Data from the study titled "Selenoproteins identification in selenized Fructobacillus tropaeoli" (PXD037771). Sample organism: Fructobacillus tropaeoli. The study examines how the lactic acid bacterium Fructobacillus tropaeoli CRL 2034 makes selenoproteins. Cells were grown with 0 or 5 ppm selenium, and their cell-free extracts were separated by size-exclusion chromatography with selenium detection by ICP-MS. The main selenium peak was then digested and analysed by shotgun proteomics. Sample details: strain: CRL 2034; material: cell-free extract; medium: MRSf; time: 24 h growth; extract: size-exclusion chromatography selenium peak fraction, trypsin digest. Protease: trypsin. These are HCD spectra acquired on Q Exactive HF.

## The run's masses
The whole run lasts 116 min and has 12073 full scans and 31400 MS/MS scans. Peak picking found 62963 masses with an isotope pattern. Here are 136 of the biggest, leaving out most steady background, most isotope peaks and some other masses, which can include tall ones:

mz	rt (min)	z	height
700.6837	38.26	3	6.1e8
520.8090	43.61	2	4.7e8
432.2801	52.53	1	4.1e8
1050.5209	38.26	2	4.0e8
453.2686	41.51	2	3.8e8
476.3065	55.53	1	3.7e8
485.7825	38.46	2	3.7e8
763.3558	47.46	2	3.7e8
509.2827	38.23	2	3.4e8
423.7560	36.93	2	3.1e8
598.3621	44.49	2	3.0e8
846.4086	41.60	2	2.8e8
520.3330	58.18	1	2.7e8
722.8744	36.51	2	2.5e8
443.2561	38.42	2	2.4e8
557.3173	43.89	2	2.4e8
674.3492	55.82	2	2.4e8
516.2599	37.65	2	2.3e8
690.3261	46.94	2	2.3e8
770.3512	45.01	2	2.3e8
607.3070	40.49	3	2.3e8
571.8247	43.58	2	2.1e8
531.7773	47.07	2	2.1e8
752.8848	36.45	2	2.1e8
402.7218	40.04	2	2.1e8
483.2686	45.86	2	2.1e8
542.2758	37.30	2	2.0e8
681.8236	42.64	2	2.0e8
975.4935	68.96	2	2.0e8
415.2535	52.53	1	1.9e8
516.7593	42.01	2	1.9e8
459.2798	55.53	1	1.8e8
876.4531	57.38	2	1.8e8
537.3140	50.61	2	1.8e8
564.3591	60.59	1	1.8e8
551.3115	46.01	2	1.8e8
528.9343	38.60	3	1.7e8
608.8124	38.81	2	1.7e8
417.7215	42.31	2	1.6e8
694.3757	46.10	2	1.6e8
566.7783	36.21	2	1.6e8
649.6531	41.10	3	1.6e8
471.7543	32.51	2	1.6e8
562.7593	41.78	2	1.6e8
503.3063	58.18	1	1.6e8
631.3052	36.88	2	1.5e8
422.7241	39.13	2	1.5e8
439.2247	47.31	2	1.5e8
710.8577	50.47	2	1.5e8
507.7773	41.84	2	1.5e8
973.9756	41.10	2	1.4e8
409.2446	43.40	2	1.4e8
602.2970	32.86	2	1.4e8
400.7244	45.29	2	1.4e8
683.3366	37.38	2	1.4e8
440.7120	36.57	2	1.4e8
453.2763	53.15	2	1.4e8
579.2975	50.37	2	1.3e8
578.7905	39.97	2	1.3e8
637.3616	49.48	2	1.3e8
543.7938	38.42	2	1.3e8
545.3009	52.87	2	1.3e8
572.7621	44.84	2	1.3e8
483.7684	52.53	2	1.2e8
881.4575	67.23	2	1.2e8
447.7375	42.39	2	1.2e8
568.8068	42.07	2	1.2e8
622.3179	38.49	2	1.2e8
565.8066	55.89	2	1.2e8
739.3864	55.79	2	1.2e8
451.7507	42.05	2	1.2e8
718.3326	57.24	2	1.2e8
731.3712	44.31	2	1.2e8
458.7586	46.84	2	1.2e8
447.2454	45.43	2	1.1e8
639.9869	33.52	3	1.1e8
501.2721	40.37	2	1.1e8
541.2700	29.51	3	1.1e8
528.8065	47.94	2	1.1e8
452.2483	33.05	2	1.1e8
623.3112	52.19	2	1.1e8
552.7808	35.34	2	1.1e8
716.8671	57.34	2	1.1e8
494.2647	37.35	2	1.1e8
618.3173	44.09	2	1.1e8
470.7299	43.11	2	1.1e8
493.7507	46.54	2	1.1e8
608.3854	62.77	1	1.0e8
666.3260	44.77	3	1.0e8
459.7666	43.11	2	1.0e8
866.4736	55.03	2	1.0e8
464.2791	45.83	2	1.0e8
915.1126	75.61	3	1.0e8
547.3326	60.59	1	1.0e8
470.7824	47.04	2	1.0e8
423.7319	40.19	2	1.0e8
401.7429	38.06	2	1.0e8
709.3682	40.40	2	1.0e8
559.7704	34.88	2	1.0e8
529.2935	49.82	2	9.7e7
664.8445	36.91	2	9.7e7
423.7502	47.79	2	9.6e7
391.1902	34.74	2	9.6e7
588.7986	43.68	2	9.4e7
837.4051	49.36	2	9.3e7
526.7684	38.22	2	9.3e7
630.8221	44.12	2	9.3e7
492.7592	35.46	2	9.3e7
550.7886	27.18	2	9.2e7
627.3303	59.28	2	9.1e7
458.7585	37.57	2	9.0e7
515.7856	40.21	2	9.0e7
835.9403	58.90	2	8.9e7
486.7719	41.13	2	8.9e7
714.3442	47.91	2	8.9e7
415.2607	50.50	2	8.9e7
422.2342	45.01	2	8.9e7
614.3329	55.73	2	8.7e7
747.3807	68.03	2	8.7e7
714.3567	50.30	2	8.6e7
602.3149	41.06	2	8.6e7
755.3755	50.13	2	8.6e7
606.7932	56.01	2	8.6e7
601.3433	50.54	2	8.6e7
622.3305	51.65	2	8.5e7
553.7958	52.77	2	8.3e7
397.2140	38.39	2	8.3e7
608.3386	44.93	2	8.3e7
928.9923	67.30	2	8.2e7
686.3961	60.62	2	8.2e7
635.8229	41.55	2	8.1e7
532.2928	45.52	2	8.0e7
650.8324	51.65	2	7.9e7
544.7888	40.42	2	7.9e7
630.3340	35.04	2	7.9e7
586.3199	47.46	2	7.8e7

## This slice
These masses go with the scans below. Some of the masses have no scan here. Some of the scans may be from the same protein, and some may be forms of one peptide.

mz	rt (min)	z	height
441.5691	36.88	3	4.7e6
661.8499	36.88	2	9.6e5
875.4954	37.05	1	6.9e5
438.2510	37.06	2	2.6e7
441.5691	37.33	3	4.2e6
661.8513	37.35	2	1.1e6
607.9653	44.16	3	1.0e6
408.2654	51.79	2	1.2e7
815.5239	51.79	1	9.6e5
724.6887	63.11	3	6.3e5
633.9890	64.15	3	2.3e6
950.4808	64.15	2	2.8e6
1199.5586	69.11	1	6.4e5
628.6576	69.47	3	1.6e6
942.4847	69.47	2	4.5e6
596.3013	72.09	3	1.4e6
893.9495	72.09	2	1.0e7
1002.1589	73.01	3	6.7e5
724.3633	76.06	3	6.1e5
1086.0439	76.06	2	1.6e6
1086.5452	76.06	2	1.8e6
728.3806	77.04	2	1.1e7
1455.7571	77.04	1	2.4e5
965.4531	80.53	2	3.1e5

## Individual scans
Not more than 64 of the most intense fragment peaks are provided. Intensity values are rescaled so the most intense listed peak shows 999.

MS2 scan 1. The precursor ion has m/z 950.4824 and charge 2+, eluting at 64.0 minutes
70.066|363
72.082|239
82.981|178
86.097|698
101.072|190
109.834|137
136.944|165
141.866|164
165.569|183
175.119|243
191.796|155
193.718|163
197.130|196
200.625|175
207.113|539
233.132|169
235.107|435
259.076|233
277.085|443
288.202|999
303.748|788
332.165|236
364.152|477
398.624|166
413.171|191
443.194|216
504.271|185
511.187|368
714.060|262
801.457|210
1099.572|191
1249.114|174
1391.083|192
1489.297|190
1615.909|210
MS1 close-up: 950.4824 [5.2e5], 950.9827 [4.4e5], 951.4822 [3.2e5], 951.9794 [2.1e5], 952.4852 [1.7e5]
Top hit: SFEM[+15.9949]IALYQPVTTDLR
Posterior probability: 90%
Protein: Phosphate-specific transport system accessory protein PhoU (FTRO_0013590, A0A3F3H1B1)
Ion assignments: 70.07 = imm(P); 72.08 = imm(V); 86.10 = imm(L/I); 101.07 = imm(Q); 175.12 = y1; 197.13 = int(PV); 207.11 = a2; 235.11 = b2; 259.08 = int(EM[+15.9949]-18); 277.09 = int(EM[+15.9949]); 288.20 = y2; 332.17 = int(M[+15.9949]IA); 364.15 = b3; 504.27 = y4; 511.19 = b4; 801.46 = y7

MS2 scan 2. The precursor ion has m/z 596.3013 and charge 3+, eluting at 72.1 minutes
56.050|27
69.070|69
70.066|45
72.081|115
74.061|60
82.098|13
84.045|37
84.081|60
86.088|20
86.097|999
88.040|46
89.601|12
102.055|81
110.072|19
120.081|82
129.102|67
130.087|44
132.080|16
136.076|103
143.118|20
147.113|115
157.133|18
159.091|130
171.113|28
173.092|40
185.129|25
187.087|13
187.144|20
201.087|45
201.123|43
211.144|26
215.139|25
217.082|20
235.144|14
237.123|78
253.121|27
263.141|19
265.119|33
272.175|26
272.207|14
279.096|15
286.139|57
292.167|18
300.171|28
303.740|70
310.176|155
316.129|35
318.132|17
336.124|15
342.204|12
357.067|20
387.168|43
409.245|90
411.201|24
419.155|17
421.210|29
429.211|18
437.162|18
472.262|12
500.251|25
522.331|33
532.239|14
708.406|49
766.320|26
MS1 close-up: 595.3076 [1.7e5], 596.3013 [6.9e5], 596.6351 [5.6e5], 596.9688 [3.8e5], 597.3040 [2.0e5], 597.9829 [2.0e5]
Top hit: IGDYTTDIAEWIVYK
Posterior probability: 99%
Protein: Phosphate-specific transport system accessory protein PhoU (FTRO_0013590, A0A3F3H1B1)
Ion assignments: 72.08 = imm(V); 74.06 = y1^2; 84.05 = imm(E-18); 84.08 = imm(K-17); 86.10 = imm(L/I); 88.04 = imm(D); 102.06 = imm(E); 129.10 = y1-18; 130.09 = y1-17; 136.08 = imm(Y); 143.12 = a2; 147.11 = y1; 157.13 = int(IA-28); 159.09 = imm(W); 171.11 = b2; 173.09 = int(AE-28); 185.13 = int(IA); 201.09 = int(AE); 217.08 = int(TD); 235.14 = int(VY-28); 237.12 = int(YT-28); 263.14 = int(VY); 265.12 = int(YT); 272.18 = int(WI-28); 279.10 = int(DY); 286.14 = b3; 292.17 = y2-18; 300.17 = int(WI); 310.18 = y2; 316.13 = int(EW); 318.13 = int(TTD); 387.17 = int(AEW); 409.25 = y3; 411.20 = int(EWI-18); 429.21 = int(EWI); 500.25 = int(IAEW); 522.33 = y4; 532.24 = b5-18; 708.41 = y5; 766.32 = b7

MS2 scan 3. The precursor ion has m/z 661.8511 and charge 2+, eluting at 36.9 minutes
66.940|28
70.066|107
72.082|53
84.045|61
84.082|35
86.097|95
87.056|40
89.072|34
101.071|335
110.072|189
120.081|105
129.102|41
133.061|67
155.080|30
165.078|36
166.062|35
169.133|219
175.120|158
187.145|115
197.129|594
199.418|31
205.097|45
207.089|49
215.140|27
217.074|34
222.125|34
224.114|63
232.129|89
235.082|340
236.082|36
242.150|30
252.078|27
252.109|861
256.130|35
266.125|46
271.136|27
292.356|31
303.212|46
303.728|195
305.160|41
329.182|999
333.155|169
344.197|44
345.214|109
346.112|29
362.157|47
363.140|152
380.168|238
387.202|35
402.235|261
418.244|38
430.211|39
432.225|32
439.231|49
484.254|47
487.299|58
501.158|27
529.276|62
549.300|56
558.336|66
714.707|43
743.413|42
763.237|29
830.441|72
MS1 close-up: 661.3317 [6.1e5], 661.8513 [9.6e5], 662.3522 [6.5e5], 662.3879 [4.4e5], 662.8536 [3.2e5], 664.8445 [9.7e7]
Top hit: NHQLSNAAAQIR
Posterior probability: 99%
Protein: Phosphate-specific transport system accessory protein PhoU (FTRO_0013590, A0A3F3H1B1)
Ion assignments: 84.05 = imm(Q-17); 86.10 = imm(L/I); 87.06 = a1; 101.07 = imm(Q); 110.07 = imm(H); 175.12 = y1; 224.11 = a2; 235.08 = b2-17; 252.11 = b2; 329.18 = int(QLS); 362.16 = b3-18; 363.14 = b3-17; 380.17 = b3; 487.30 = y4; 558.34 = y5; 743.41 = y7; 830.44 = y8

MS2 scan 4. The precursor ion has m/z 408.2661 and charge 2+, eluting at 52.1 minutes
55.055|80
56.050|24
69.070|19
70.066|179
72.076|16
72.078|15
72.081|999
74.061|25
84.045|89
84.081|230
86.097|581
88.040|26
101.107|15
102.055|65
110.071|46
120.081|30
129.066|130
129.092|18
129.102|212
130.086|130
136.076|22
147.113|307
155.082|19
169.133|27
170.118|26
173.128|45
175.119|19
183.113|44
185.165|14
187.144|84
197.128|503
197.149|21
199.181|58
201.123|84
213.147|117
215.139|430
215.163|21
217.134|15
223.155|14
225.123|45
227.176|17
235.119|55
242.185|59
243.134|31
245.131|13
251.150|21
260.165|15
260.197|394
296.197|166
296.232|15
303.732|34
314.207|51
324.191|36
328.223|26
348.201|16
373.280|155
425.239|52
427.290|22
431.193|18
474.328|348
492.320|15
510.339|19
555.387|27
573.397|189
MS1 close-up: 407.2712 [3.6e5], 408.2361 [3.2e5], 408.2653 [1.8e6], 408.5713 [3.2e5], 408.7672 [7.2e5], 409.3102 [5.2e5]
Top hit: EIVTILK
Posterior probability: 95%
Protein: Phosphate-specific transport system accessory protein PhoU (FTRO_0013590, A0A3F3H1B1)
Ion assignments: 72.08 = imm(V); 74.06 = imm(T); 84.05 = imm(E-18); 84.08 = imm(K-17); 86.10 = imm(L/I); 101.11 = imm(K); 102.06 = a1; 129.10 = y1-18; 130.09 = y1-17; 147.11 = y1; 173.13 = int(VT-28); 183.11 = int(VT-18); 199.18 = int(IL-28); 201.12 = int(VT); 215.14 = a2; 225.12 = b2-18; 227.18 = int(IL); 242.19 = y2-18; 243.13 = b2; 260.20 = y2; 314.21 = a3; 324.19 = b3-18; 328.22 = int(TIL); 373.28 = y3; 425.24 = b4-18; 427.29 = int(IVTI); 474.33 = y4; 555.39 = y5-18; 573.40 = y5

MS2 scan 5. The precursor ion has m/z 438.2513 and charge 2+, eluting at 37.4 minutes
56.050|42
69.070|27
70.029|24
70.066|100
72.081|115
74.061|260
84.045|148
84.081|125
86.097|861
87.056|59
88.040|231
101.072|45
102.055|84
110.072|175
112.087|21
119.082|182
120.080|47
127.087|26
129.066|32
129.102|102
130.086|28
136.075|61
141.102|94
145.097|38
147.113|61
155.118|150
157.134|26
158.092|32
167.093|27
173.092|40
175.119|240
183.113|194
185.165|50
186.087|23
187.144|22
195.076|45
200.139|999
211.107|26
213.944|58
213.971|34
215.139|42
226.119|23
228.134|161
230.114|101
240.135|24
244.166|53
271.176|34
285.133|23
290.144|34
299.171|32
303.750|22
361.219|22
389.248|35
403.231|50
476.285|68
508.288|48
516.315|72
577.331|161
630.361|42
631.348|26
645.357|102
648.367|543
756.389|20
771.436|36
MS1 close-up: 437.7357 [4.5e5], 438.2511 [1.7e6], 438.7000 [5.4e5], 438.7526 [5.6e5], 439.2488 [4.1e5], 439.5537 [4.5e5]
Top hit: NIATSTIR
Posterior probability: 99%
Protein: Phosphate-specific transport system accessory protein PhoU (FTRO_0013590, A0A3F3H1B1)
Ion assignments: 74.06 = imm(T); 86.10 = imm(L/I); 87.06 = a1; 112.09 = imm(R-17); 145.10 = int(AT-28); 158.09 = y1-17; 173.09 = int(AT); 175.12 = y1; 187.14 = int(TI-28); 200.14 = a2; 211.11 = b2-17; 215.14 = int(TI); 228.13 = b2; 271.18 = a3; 299.17 = b3; 389.25 = y3; 476.29 = y4; 577.33 = y5; 630.36 = y6-18; 648.37 = y6

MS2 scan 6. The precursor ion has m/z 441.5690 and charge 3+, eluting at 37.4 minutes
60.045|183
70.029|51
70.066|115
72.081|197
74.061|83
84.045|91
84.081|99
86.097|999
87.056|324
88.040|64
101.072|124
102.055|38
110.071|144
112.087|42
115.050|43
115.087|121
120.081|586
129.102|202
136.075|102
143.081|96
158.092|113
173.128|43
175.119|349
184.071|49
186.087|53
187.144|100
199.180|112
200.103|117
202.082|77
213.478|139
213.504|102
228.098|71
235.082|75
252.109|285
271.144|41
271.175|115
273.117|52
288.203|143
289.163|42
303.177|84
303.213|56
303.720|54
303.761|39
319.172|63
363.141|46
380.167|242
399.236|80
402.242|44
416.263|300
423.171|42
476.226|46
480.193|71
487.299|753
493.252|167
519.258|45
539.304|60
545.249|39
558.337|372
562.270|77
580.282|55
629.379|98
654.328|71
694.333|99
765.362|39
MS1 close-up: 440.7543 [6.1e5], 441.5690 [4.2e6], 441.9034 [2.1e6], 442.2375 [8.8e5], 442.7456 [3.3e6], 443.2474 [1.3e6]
Same neutral mass as scan 3, in a different charge state. The peaks in common include scan 3's b2, b3, y1, y4 and y5.
Top hit: NHQLSNAAAQIR
Posterior probability: 99%
Protein: Phosphate-specific transport system accessory protein PhoU (FTRO_0013590, A0A3F3H1B1)
Ion assignments: 60.05 = imm(S); 84.05 = imm(Q-17); 86.10 = imm(L/I); 87.06 = a1; 101.07 = imm(Q); 110.07 = imm(H); 112.09 = imm(R-17); 115.09 = int(AA-28); 143.08 = int(AA); 158.09 = y1-17; 175.12 = y1; 184.07 = int(SN-18); 186.09 = int(NA); 200.10 = int(AQ); 202.08 = int(SN); 235.08 = b2-17; 252.11 = b2; 271.18 = y2-17; 273.12 = int(SNA); 288.20 = y2; 363.14 = b3-17; 380.17 = b3; 399.24 = y3-17; 416.26 = y3; 476.23 = b4-17; 487.30 = y4; 493.25 = b4; 558.34 = y5; 562.27 = b5-18; 580.28 = b5; 629.38 = y6; 694.33 = b6; 765.36 = b7

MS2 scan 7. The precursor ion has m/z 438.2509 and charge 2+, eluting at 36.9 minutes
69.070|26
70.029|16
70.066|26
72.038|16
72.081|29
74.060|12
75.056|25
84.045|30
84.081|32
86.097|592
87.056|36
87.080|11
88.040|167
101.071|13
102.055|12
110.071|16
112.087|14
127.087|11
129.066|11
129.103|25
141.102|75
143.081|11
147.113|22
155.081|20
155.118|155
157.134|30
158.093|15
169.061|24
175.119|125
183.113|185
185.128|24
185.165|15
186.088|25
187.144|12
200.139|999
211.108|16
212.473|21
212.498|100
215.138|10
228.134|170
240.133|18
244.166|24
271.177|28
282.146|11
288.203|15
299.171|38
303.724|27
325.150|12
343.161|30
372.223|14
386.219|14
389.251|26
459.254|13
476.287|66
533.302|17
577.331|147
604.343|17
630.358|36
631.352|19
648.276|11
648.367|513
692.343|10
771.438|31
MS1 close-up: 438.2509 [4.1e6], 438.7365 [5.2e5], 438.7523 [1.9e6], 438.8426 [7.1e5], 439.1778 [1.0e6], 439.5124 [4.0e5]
Same precursor as scan 5 and at about the same time. Shared peaks include that scan's b2, b3, y1, y3, y4, y5 and y6.
Top hit: NIATSTIR
Posterior probability: 99%
Protein: Phosphate-specific transport system accessory protein PhoU (FTRO_0013590, A0A3F3H1B1)
Ion assignments: 74.06 = imm(T); 86.10 = imm(L/I); 87.06 = a1; 112.09 = imm(R-17); 157.13 = int(IA-28); 158.09 = y1-17; 175.12 = y1; 185.13 = int(IA); 187.14 = int(TI-28); 200.14 = a2; 211.11 = b2-17; 215.14 = int(TI); 228.13 = b2; 271.18 = a3; 282.15 = b3-17; 288.20 = y2; 299.17 = b3; 372.22 = y3-17; 389.25 = y3; 459.25 = y4-17; 476.29 = y4; 577.33 = y5; 630.36 = y6-18; 648.37 = y6

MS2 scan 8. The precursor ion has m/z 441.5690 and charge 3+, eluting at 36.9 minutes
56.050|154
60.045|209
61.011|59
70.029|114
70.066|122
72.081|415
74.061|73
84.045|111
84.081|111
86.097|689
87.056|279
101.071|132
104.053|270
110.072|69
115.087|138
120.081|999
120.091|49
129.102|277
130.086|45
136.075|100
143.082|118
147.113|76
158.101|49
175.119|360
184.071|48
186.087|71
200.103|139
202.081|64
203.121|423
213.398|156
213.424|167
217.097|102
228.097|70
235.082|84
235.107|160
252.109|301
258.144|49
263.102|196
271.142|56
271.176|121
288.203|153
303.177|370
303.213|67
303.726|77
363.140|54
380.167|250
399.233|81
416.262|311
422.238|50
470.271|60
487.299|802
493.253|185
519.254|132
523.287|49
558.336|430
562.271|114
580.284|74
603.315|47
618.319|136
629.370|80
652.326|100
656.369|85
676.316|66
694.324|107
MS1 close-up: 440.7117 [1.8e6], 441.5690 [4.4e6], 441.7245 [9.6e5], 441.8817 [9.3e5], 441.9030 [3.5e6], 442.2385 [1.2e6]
The same precursor as scan 6 and at about the same time. Recurring here: that scan's b5, b6, y1, y2, y3, y4, y5 and y6.
Top hit: NHQLSNAAAQIR
Posterior probability: 99%
Protein: Phosphate-specific transport system accessory protein PhoU (FTRO_0013590, A0A3F3H1B1)
Ion assignments: 60.05 = imm(S); 84.05 = imm(Q-17); 86.10 = imm(L/I); 87.06 = a1; 101.07 = imm(Q); 110.07 = imm(H); 115.09 = int(AA-28); 143.08 = int(AA); 175.12 = y1; 184.07 = int(SN-18); 186.09 = int(NA); 200.10 = int(AQ); 202.08 = int(SN); 235.08 = b2-17; 252.11 = b2; 271.14 = int(AAQ); 271.18 = y2-17; 288.20 = y2; 363.14 = b3-17; 380.17 = b3; 399.23 = y3-17; 416.26 = y3; 470.27 = y4-17; 487.30 = y4; 493.25 = b4; 558.34 = y5; 562.27 = b5-18; 580.28 = b5; 629.37 = y6; 676.32 = b6-18; 694.32 = b6

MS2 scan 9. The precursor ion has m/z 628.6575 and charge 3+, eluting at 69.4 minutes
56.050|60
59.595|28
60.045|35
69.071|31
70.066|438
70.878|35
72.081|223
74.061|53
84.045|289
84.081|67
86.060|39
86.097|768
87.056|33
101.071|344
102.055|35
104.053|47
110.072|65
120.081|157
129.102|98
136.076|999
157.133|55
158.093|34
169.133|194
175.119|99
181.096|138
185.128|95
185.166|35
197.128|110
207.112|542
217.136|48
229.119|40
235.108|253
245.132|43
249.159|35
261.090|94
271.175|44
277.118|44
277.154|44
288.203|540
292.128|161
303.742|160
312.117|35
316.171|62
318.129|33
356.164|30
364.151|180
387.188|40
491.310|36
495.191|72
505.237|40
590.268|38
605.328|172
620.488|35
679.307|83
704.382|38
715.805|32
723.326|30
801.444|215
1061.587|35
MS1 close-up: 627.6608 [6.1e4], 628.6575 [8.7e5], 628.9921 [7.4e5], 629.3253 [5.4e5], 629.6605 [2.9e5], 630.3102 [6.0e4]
Compared with scan 1, this peptide measures about 16.00 Da lighter. Recurring here: scan 1's b2, b3, y1, y2 and y7. Shifted by that mass: scan 1's b4 to 495.19.
Top hit: SFEMIALYQPVTTDLR
Posterior probability: 99%
Protein: Phosphate-specific transport system accessory protein PhoU (FTRO_0013590, A0A3F3H1B1)
Ion assignments: 60.05 = a1; 70.07 = imm(P); 72.08 = imm(V); 74.06 = imm(T); 84.05 = imm(E-18); 86.10 = imm(L/I); 101.07 = imm(Q); 102.06 = imm(E); 104.05 = imm(M); 120.08 = imm(F); 136.08 = imm(Y); 157.13 = int(IA-28); 158.09 = y1-17; 169.13 = int(PV-28); 175.12 = y1; 185.13 = int(IA); 197.13 = int(PV); 207.11 = a2; 217.14 = int(MI-28); 229.12 = int(DL); 235.11 = b2; 245.13 = int(MI); 249.16 = int(LY-28); 261.09 = int(EM); 271.18 = y2-17; 277.12 = int(FE); 277.15 = int(LY); 288.20 = y2; 292.13 = int(YQ); 316.17 = int(MIA); 318.13 = int(TTD); 364.15 = b3; 495.19 = b4; 590.27 = b5-18; 605.33 = y5; 679.31 = b6; 801.44 = y7

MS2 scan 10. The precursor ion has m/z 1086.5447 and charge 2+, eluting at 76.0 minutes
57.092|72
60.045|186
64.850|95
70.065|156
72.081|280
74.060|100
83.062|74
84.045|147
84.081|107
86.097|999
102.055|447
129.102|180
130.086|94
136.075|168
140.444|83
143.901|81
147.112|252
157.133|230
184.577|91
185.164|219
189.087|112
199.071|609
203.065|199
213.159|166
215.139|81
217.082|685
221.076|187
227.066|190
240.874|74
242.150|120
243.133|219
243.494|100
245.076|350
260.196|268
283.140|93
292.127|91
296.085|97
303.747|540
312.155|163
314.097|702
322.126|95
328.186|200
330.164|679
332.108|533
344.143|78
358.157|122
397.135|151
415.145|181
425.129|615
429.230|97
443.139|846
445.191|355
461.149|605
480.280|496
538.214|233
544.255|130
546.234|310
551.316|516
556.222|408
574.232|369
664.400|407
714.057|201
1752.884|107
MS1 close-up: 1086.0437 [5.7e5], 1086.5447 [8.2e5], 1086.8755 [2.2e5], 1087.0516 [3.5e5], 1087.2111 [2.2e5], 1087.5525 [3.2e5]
Top hit: EDSELVDSAADYLVIAGYIK selected as M+1
Posterior probability: 90%
Protein: Phosphate-specific transport system accessory protein PhoU (FTRO_0013590, A0A3F3H1B1)
Ion assignments: 60.05 = imm(S); 72.08 = imm(V); 84.05 = imm(E-18); 84.08 = imm(K-17); 86.10 = imm(L/I); 102.06 = a1; 129.10 = y1-18; 130.09 = y1-17; 136.08 = imm(Y); 147.11 = y1; 185.16 = int(LV-28); 203.07 = int(DS); 213.16 = int(LV); 215.14 = int(EL-28); 217.08 = a2; 227.07 = b2-18; 242.15 = int(IAG); 243.13 = int(EL); 245.08 = b2; 260.20 = y2; 292.13 = int(AGY); 312.16 = int(SEL-18); 314.10 = b3-18; 328.19 = int(LVD); 330.16 = int(SEL); 332.11 = b3; 429.23 = int(SELV); 443.14 = b4-18; 445.19 = int(DSEL); 461.15 = b4; 480.28 = y4; 546.23 = a5; 551.32 = y5; 556.22 = b5-18; 574.23 = b5; 664.40 = y6

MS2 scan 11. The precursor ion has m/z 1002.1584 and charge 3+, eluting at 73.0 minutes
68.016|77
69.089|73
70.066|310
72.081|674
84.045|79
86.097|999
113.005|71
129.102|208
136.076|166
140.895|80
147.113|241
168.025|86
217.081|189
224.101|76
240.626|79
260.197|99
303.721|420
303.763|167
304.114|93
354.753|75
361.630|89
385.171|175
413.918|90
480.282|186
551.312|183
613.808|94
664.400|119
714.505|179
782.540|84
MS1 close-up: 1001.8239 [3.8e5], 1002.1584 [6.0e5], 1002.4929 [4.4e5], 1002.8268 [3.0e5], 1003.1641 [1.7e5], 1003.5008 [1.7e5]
Top hit: TDSVNGMKEDSELVDSAADYLVIAGYIK selected as M+1
Posterior probability: 85%
Protein: Phosphate-specific transport system accessory protein PhoU (FTRO_0013590, A0A3F3H1B1)
Ion assignments: 72.08 = imm(V); 84.05 = imm(E-18); 86.10 = imm(L/I); 129.10 = y1-18; 136.08 = imm(Y); 147.11 = y1; 217.08 = b2; 260.20 = y2; 304.11 = b3; 385.17 = b4-18; 480.28 = y4; 551.31 = y5; 664.40 = y6

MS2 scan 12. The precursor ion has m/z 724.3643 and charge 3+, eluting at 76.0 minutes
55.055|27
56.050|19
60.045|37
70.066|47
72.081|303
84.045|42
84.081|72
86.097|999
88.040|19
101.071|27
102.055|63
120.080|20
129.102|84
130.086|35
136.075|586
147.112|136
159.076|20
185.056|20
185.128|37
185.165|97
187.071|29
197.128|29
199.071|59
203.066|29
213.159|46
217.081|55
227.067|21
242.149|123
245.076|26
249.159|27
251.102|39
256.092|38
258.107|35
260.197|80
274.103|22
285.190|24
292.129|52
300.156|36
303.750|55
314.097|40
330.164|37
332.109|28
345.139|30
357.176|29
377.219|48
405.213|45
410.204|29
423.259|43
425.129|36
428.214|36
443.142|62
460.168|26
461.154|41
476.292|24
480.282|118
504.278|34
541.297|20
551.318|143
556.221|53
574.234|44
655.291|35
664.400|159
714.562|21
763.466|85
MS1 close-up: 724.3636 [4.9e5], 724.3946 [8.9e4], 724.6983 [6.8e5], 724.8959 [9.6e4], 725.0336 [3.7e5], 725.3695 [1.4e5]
Top hit: EDSELVDSAADYLVIAGYIK
Posterior probability: 99%
Protein: Phosphate-specific transport system accessory protein PhoU (FTRO_0013590, A0A3F3H1B1)
Ion assignments: 60.05 = imm(S); 72.08 = imm(V); 84.05 = imm(E-18); 84.08 = imm(K-17); 86.10 = imm(L/I); 88.04 = imm(D); 102.06 = a1; 129.10 = y1-18; 130.09 = y1-17; 136.08 = imm(Y); 147.11 = y1; 159.08 = int(SA); 185.06 = int(DS-18); 185.13 = int(IA); 185.17 = int(LV-28); 187.07 = int(AD); 203.07 = int(DS); 213.16 = int(LV); 217.08 = a2; 227.07 = b2-18; 242.15 = int(IAG); 245.08 = b2; 256.09 = int(DSA-18); 258.11 = int(AAD); 260.20 = y2; 274.10 = int(DSA); 292.13 = int(AGY); 314.10 = b3-18; 330.16 = int(SEL); 332.11 = b3; 345.14 = int(DSAA); 405.21 = int(IAGY); 423.26 = y3; 443.14 = b4-18; 461.15 = b4; 480.28 = y4; 551.32 = y5; 556.22 = b5-18; 574.23 = b5; 655.29 = b6-18; 664.40 = y6; 763.47 = y7

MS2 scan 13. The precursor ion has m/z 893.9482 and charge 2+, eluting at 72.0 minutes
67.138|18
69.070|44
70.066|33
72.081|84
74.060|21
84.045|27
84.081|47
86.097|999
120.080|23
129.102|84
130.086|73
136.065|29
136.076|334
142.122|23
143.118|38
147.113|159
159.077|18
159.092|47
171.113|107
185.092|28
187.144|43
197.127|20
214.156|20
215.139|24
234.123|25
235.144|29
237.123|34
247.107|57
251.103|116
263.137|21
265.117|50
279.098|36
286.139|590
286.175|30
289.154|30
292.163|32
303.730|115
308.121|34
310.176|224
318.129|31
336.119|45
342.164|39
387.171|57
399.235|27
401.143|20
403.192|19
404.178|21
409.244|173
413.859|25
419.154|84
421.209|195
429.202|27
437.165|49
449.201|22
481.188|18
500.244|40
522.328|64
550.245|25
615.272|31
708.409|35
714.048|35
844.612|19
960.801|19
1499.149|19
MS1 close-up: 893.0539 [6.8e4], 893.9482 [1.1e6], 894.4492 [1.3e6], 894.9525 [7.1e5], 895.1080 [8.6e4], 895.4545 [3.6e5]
The same neutral mass as scan 2, at another charge and at about the same time. Shared peaks include scan 2's b2, b3, y1, y2, y3, y4 and y5.
Top hit: IGDYTTDIAEWIVYK
Posterior probability: 99%
Protein: Phosphate-specific transport system accessory protein PhoU (FTRO_0013590, A0A3F3H1B1)
Ion assignments: 72.08 = imm(V); 74.06 = imm(T); 84.05 = imm(E-18); 84.08 = imm(K-17); 86.10 = imm(L/I); 129.10 = y1-18; 130.09 = y1-17; 136.08 = imm(Y); 143.12 = a2; 147.11 = y1; 159.09 = imm(W); 171.11 = b2; 235.14 = int(VY-28); 237.12 = int(YT-28); 247.11 = int(YT-18); 251.10 = int(DY-28); 263.14 = int(VY); 265.12 = int(YT); 279.10 = int(DY); 286.14 = b3; 292.16 = y2-18; 310.18 = y2; 318.13 = int(TTD); 336.12 = int(GDY); 399.24 = int(WIV); 409.24 = y3; 421.21 = a4; 437.17 = int(GDYT); 449.20 = b4; 522.33 = y4; 550.25 = b5; 708.41 = y5

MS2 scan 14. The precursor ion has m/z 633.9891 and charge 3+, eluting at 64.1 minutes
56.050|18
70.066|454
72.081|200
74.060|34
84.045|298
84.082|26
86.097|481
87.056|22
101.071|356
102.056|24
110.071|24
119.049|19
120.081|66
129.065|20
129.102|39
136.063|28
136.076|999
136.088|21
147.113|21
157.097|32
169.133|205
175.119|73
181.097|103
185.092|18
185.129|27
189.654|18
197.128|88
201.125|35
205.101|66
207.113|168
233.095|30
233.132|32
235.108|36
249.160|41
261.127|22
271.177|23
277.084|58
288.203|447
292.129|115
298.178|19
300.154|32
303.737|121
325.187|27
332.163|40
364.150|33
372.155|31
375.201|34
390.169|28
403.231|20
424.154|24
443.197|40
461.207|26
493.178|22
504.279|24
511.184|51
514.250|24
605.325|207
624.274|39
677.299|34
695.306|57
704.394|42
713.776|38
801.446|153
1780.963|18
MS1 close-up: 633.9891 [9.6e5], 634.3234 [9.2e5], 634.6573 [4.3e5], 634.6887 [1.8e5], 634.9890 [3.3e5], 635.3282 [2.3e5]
The same neutral mass as scan 1, in a different charge state and at about the same time. The peaks in common include scan 1's b2, b3, b4, y1, y2, y4 and y7.
Top hit: SFEM[+15.9949]IALYQPVTTDLR
Posterior probability: 99%
Protein: Phosphate-specific transport system accessory protein PhoU (FTRO_0013590, A0A3F3H1B1)
Ion assignments: 70.07 = imm(P); 72.08 = imm(V); 74.06 = imm(T); 84.05 = imm(E-18); 86.10 = imm(L/I); 101.07 = imm(Q); 102.06 = imm(E); 120.08 = imm(F); 136.08 = imm(Y); 169.13 = int(PV-28); 175.12 = y1; 185.13 = int(IA); 197.13 = int(PV); 201.13 = int(VT); 207.11 = a2; 233.13 = int(M[+15.9949]I-28); 235.11 = b2; 261.13 = int(M[+15.9949]I); 271.18 = y2-17; 277.08 = int(EM[+15.9949]); 288.20 = y2; 292.13 = int(YQ); 298.18 = int(PVT); 325.19 = int(QPV); 332.16 = int(M[+15.9949]IA); 364.15 = b3; 390.17 = int(EM[+15.9949]I); 403.23 = y3; 424.15 = int(FEM[+15.9949]); 461.21 = int(EM[+15.9949]IA); 493.18 = b4-18; 504.28 = y4; 511.18 = b4; 514.25 = int(PVTTD); 605.33 = y5; 624.27 = b5; 677.30 = b6-18; 695.31 = b6; 704.39 = y6; 801.45 = y7

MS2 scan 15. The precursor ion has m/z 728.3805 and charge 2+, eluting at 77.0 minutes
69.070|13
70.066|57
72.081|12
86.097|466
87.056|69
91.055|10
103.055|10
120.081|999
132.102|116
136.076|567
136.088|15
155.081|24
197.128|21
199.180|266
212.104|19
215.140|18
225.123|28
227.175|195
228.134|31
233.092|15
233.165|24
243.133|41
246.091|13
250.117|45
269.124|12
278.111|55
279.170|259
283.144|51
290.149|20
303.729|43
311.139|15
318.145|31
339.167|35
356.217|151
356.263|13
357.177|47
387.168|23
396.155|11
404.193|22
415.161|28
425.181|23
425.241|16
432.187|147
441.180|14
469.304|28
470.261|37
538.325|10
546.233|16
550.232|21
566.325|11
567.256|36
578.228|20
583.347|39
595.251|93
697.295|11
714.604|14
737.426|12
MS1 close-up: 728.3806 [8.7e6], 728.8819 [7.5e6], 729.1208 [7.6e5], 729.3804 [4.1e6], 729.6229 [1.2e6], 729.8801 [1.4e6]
Top hit: IIELNPGYNYFI
Posterior probability: 99%
Protein: Phosphate-specific transport system accessory protein PhoU (FTRO_0013590, A0A3F3H1B1)
Ion assignments: 70.07 = imm(P); 86.10 = imm(L/I); 87.06 = imm(N); 120.08 = imm(F); 132.10 = y1; 136.08 = imm(Y); 155.08 = int(PG); 199.18 = a2; 212.10 = int(NP); 215.14 = int(IE-28); 225.12 = int(IE-18); 227.18 = b2; 228.13 = int(LN); 243.13 = int(IE); 250.12 = int(YN-28); 269.12 = int(NPG); 278.11 = int(YN); 279.17 = y2; 283.14 = int(YF-28); 311.14 = int(YF); 318.15 = int(PGY); 339.17 = int(ELN-18); 356.22 = b3; 357.18 = int(ELN); 425.18 = int(NYF); 432.19 = int(NPGY); 469.30 = b4; 470.26 = int(IELN); 583.35 = b5; 595.25 = int(PGYNY)

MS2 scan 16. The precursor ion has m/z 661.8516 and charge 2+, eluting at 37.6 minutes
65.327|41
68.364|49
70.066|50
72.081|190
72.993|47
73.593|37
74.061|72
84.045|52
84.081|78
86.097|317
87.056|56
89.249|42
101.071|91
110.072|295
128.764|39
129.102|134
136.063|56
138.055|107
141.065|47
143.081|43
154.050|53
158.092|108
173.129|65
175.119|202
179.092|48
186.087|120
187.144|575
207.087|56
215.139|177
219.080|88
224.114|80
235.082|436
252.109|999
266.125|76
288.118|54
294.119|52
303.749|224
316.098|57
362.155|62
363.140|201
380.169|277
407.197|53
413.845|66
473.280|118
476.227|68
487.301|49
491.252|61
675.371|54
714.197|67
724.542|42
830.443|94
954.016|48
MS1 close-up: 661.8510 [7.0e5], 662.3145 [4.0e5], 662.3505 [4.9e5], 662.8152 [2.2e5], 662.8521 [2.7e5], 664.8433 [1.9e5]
The same precursor as scan 3. Recurring here: scan 3's b2, b3, y1, y4 and y8.
Top hit: NHQLSNAAAQIR
Posterior probability: 90%
Protein: Phosphate-specific transport system accessory protein PhoU (FTRO_0013590, A0A3F3H1B1)
Ion assignments: 84.05 = imm(Q-17); 86.10 = imm(L/I); 87.06 = a1; 101.07 = imm(Q); 110.07 = imm(H); 143.08 = int(AA); 158.09 = y1-17; 175.12 = y1; 186.09 = int(NA); 224.11 = a2; 235.08 = b2-17; 252.11 = b2; 266.13 = int(HQ); 362.16 = b3-18; 363.14 = b3-17; 380.17 = b3; 476.23 = b4-17; 487.30 = y4; 830.44 = y8

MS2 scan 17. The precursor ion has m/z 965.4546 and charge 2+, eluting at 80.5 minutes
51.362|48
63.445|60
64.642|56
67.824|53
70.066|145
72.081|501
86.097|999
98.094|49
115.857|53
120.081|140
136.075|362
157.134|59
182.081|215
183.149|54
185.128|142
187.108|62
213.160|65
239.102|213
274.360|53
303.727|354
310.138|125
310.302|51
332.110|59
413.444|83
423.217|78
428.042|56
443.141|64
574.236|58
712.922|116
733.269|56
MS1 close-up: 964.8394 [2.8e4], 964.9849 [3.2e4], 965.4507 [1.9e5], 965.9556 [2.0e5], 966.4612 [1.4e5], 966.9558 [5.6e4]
Against scan 12, the neutral mass is about 241.18 Da lighter. The peaks in common include that scan's b3 and b5. Moved by the same mass: scan 12's y3 to 182.08 (y1 here), y4 to 239.10 (y2 here), y5 to 310.14 (y3 here), y6 to 423.22 (y4 here).
Top hit: EDSELVDSAADYLVIAGY
Posterior probability: 90%
Protein: Phosphate-specific transport system accessory protein PhoU (FTRO_0013590, A0A3F3H1B1)
Ion assignments: 72.08 = imm(V); 86.10 = imm(L/I); 136.08 = imm(Y); 157.13 = int(IA-28); 182.08 = y1; 185.13 = int(IA); 213.16 = int(LV); 239.10 = y2; 310.14 = y3; 332.11 = b3; 423.22 = y4; 443.14 = b4-18; 574.24 = b5

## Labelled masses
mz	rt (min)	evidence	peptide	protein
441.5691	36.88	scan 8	NHQLSNAAAQIR	Phosphate-specific transport system accessory protein PhoU (A0A3F3H1B1)
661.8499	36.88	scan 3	NHQLSNAAAQIR	Phosphate-specific transport system accessory protein PhoU (A0A3F3H1B1)
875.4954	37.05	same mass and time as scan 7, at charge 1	NIATSTIR	Phosphate-specific transport system accessory protein PhoU (A0A3F3H1B1)
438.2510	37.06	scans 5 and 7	NIATSTIR	Phosphate-specific transport system accessory protein PhoU (A0A3F3H1B1)
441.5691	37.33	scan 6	NHQLSNAAAQIR	Phosphate-specific transport system accessory protein PhoU (A0A3F3H1B1)
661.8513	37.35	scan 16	NHQLSNAAAQIR	Phosphate-specific transport system accessory protein PhoU (A0A3F3H1B1)
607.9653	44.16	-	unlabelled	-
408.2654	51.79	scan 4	EIVTILK	Phosphate-specific transport system accessory protein PhoU (A0A3F3H1B1)
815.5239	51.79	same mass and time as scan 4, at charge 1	EIVTILK	Phosphate-specific transport system accessory protein PhoU (A0A3F3H1B1)
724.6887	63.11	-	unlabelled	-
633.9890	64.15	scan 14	SFEM[+15.9949]IALYQPVTTDLR	Phosphate-specific transport system accessory protein PhoU (A0A3F3H1B1)
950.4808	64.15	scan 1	SFEM[+15.9949]IALYQPVTTDLR	Phosphate-specific transport system accessory protein PhoU (A0A3F3H1B1)
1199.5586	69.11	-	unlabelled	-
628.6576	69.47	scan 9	SFEMIALYQPVTTDLR	Phosphate-specific transport system accessory protein PhoU (A0A3F3H1B1)
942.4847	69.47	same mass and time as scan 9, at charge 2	SFEMIALYQPVTTDLR	Phosphate-specific transport system accessory protein PhoU (A0A3F3H1B1)
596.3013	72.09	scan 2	IGDYTTDIAEWIVYK	Phosphate-specific transport system accessory protein PhoU (A0A3F3H1B1)
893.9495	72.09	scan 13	IGDYTTDIAEWIVYK	Phosphate-specific transport system accessory protein PhoU (A0A3F3H1B1)
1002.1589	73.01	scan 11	TDSVNGMKEDSELVDSAADYLVIAGYIK selected as M+1	Phosphate-specific transport system accessory protein PhoU (A0A3F3H1B1)
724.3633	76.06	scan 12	EDSELVDSAADYLVIAGYIK	Phosphate-specific transport system accessory protein PhoU (A0A3F3H1B1)
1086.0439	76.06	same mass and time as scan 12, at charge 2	EDSELVDSAADYLVIAGYIK	Phosphate-specific transport system accessory protein PhoU (A0A3F3H1B1)
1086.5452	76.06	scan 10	EDSELVDSAADYLVIAGYIK selected as M+1	Phosphate-specific transport system accessory protein PhoU (A0A3F3H1B1)
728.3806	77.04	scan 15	IIELNPGYNYFI	Phosphate-specific transport system accessory protein PhoU (A0A3F3H1B1)
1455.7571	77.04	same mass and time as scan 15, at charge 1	IIELNPGYNYFI	Phosphate-specific transport system accessory protein PhoU (A0A3F3H1B1)
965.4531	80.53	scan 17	EDSELVDSAADYLVIAGY	Phosphate-specific transport system accessory protein PhoU (A0A3F3H1B1)

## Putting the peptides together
- Scans 1, 2, 3, 4, 5, 6, 7, 8, 9, 10, 11, 12, 13, 14, 15, 16 and 17: 9 peptides of Phosphate-specific transport system accessory protein PhoU (FTRO_0013590, A0A3F3H1B1). These scans cover residues 63-85, 99-106, 153-192, 194-208 and 213-224 of its 224 residues.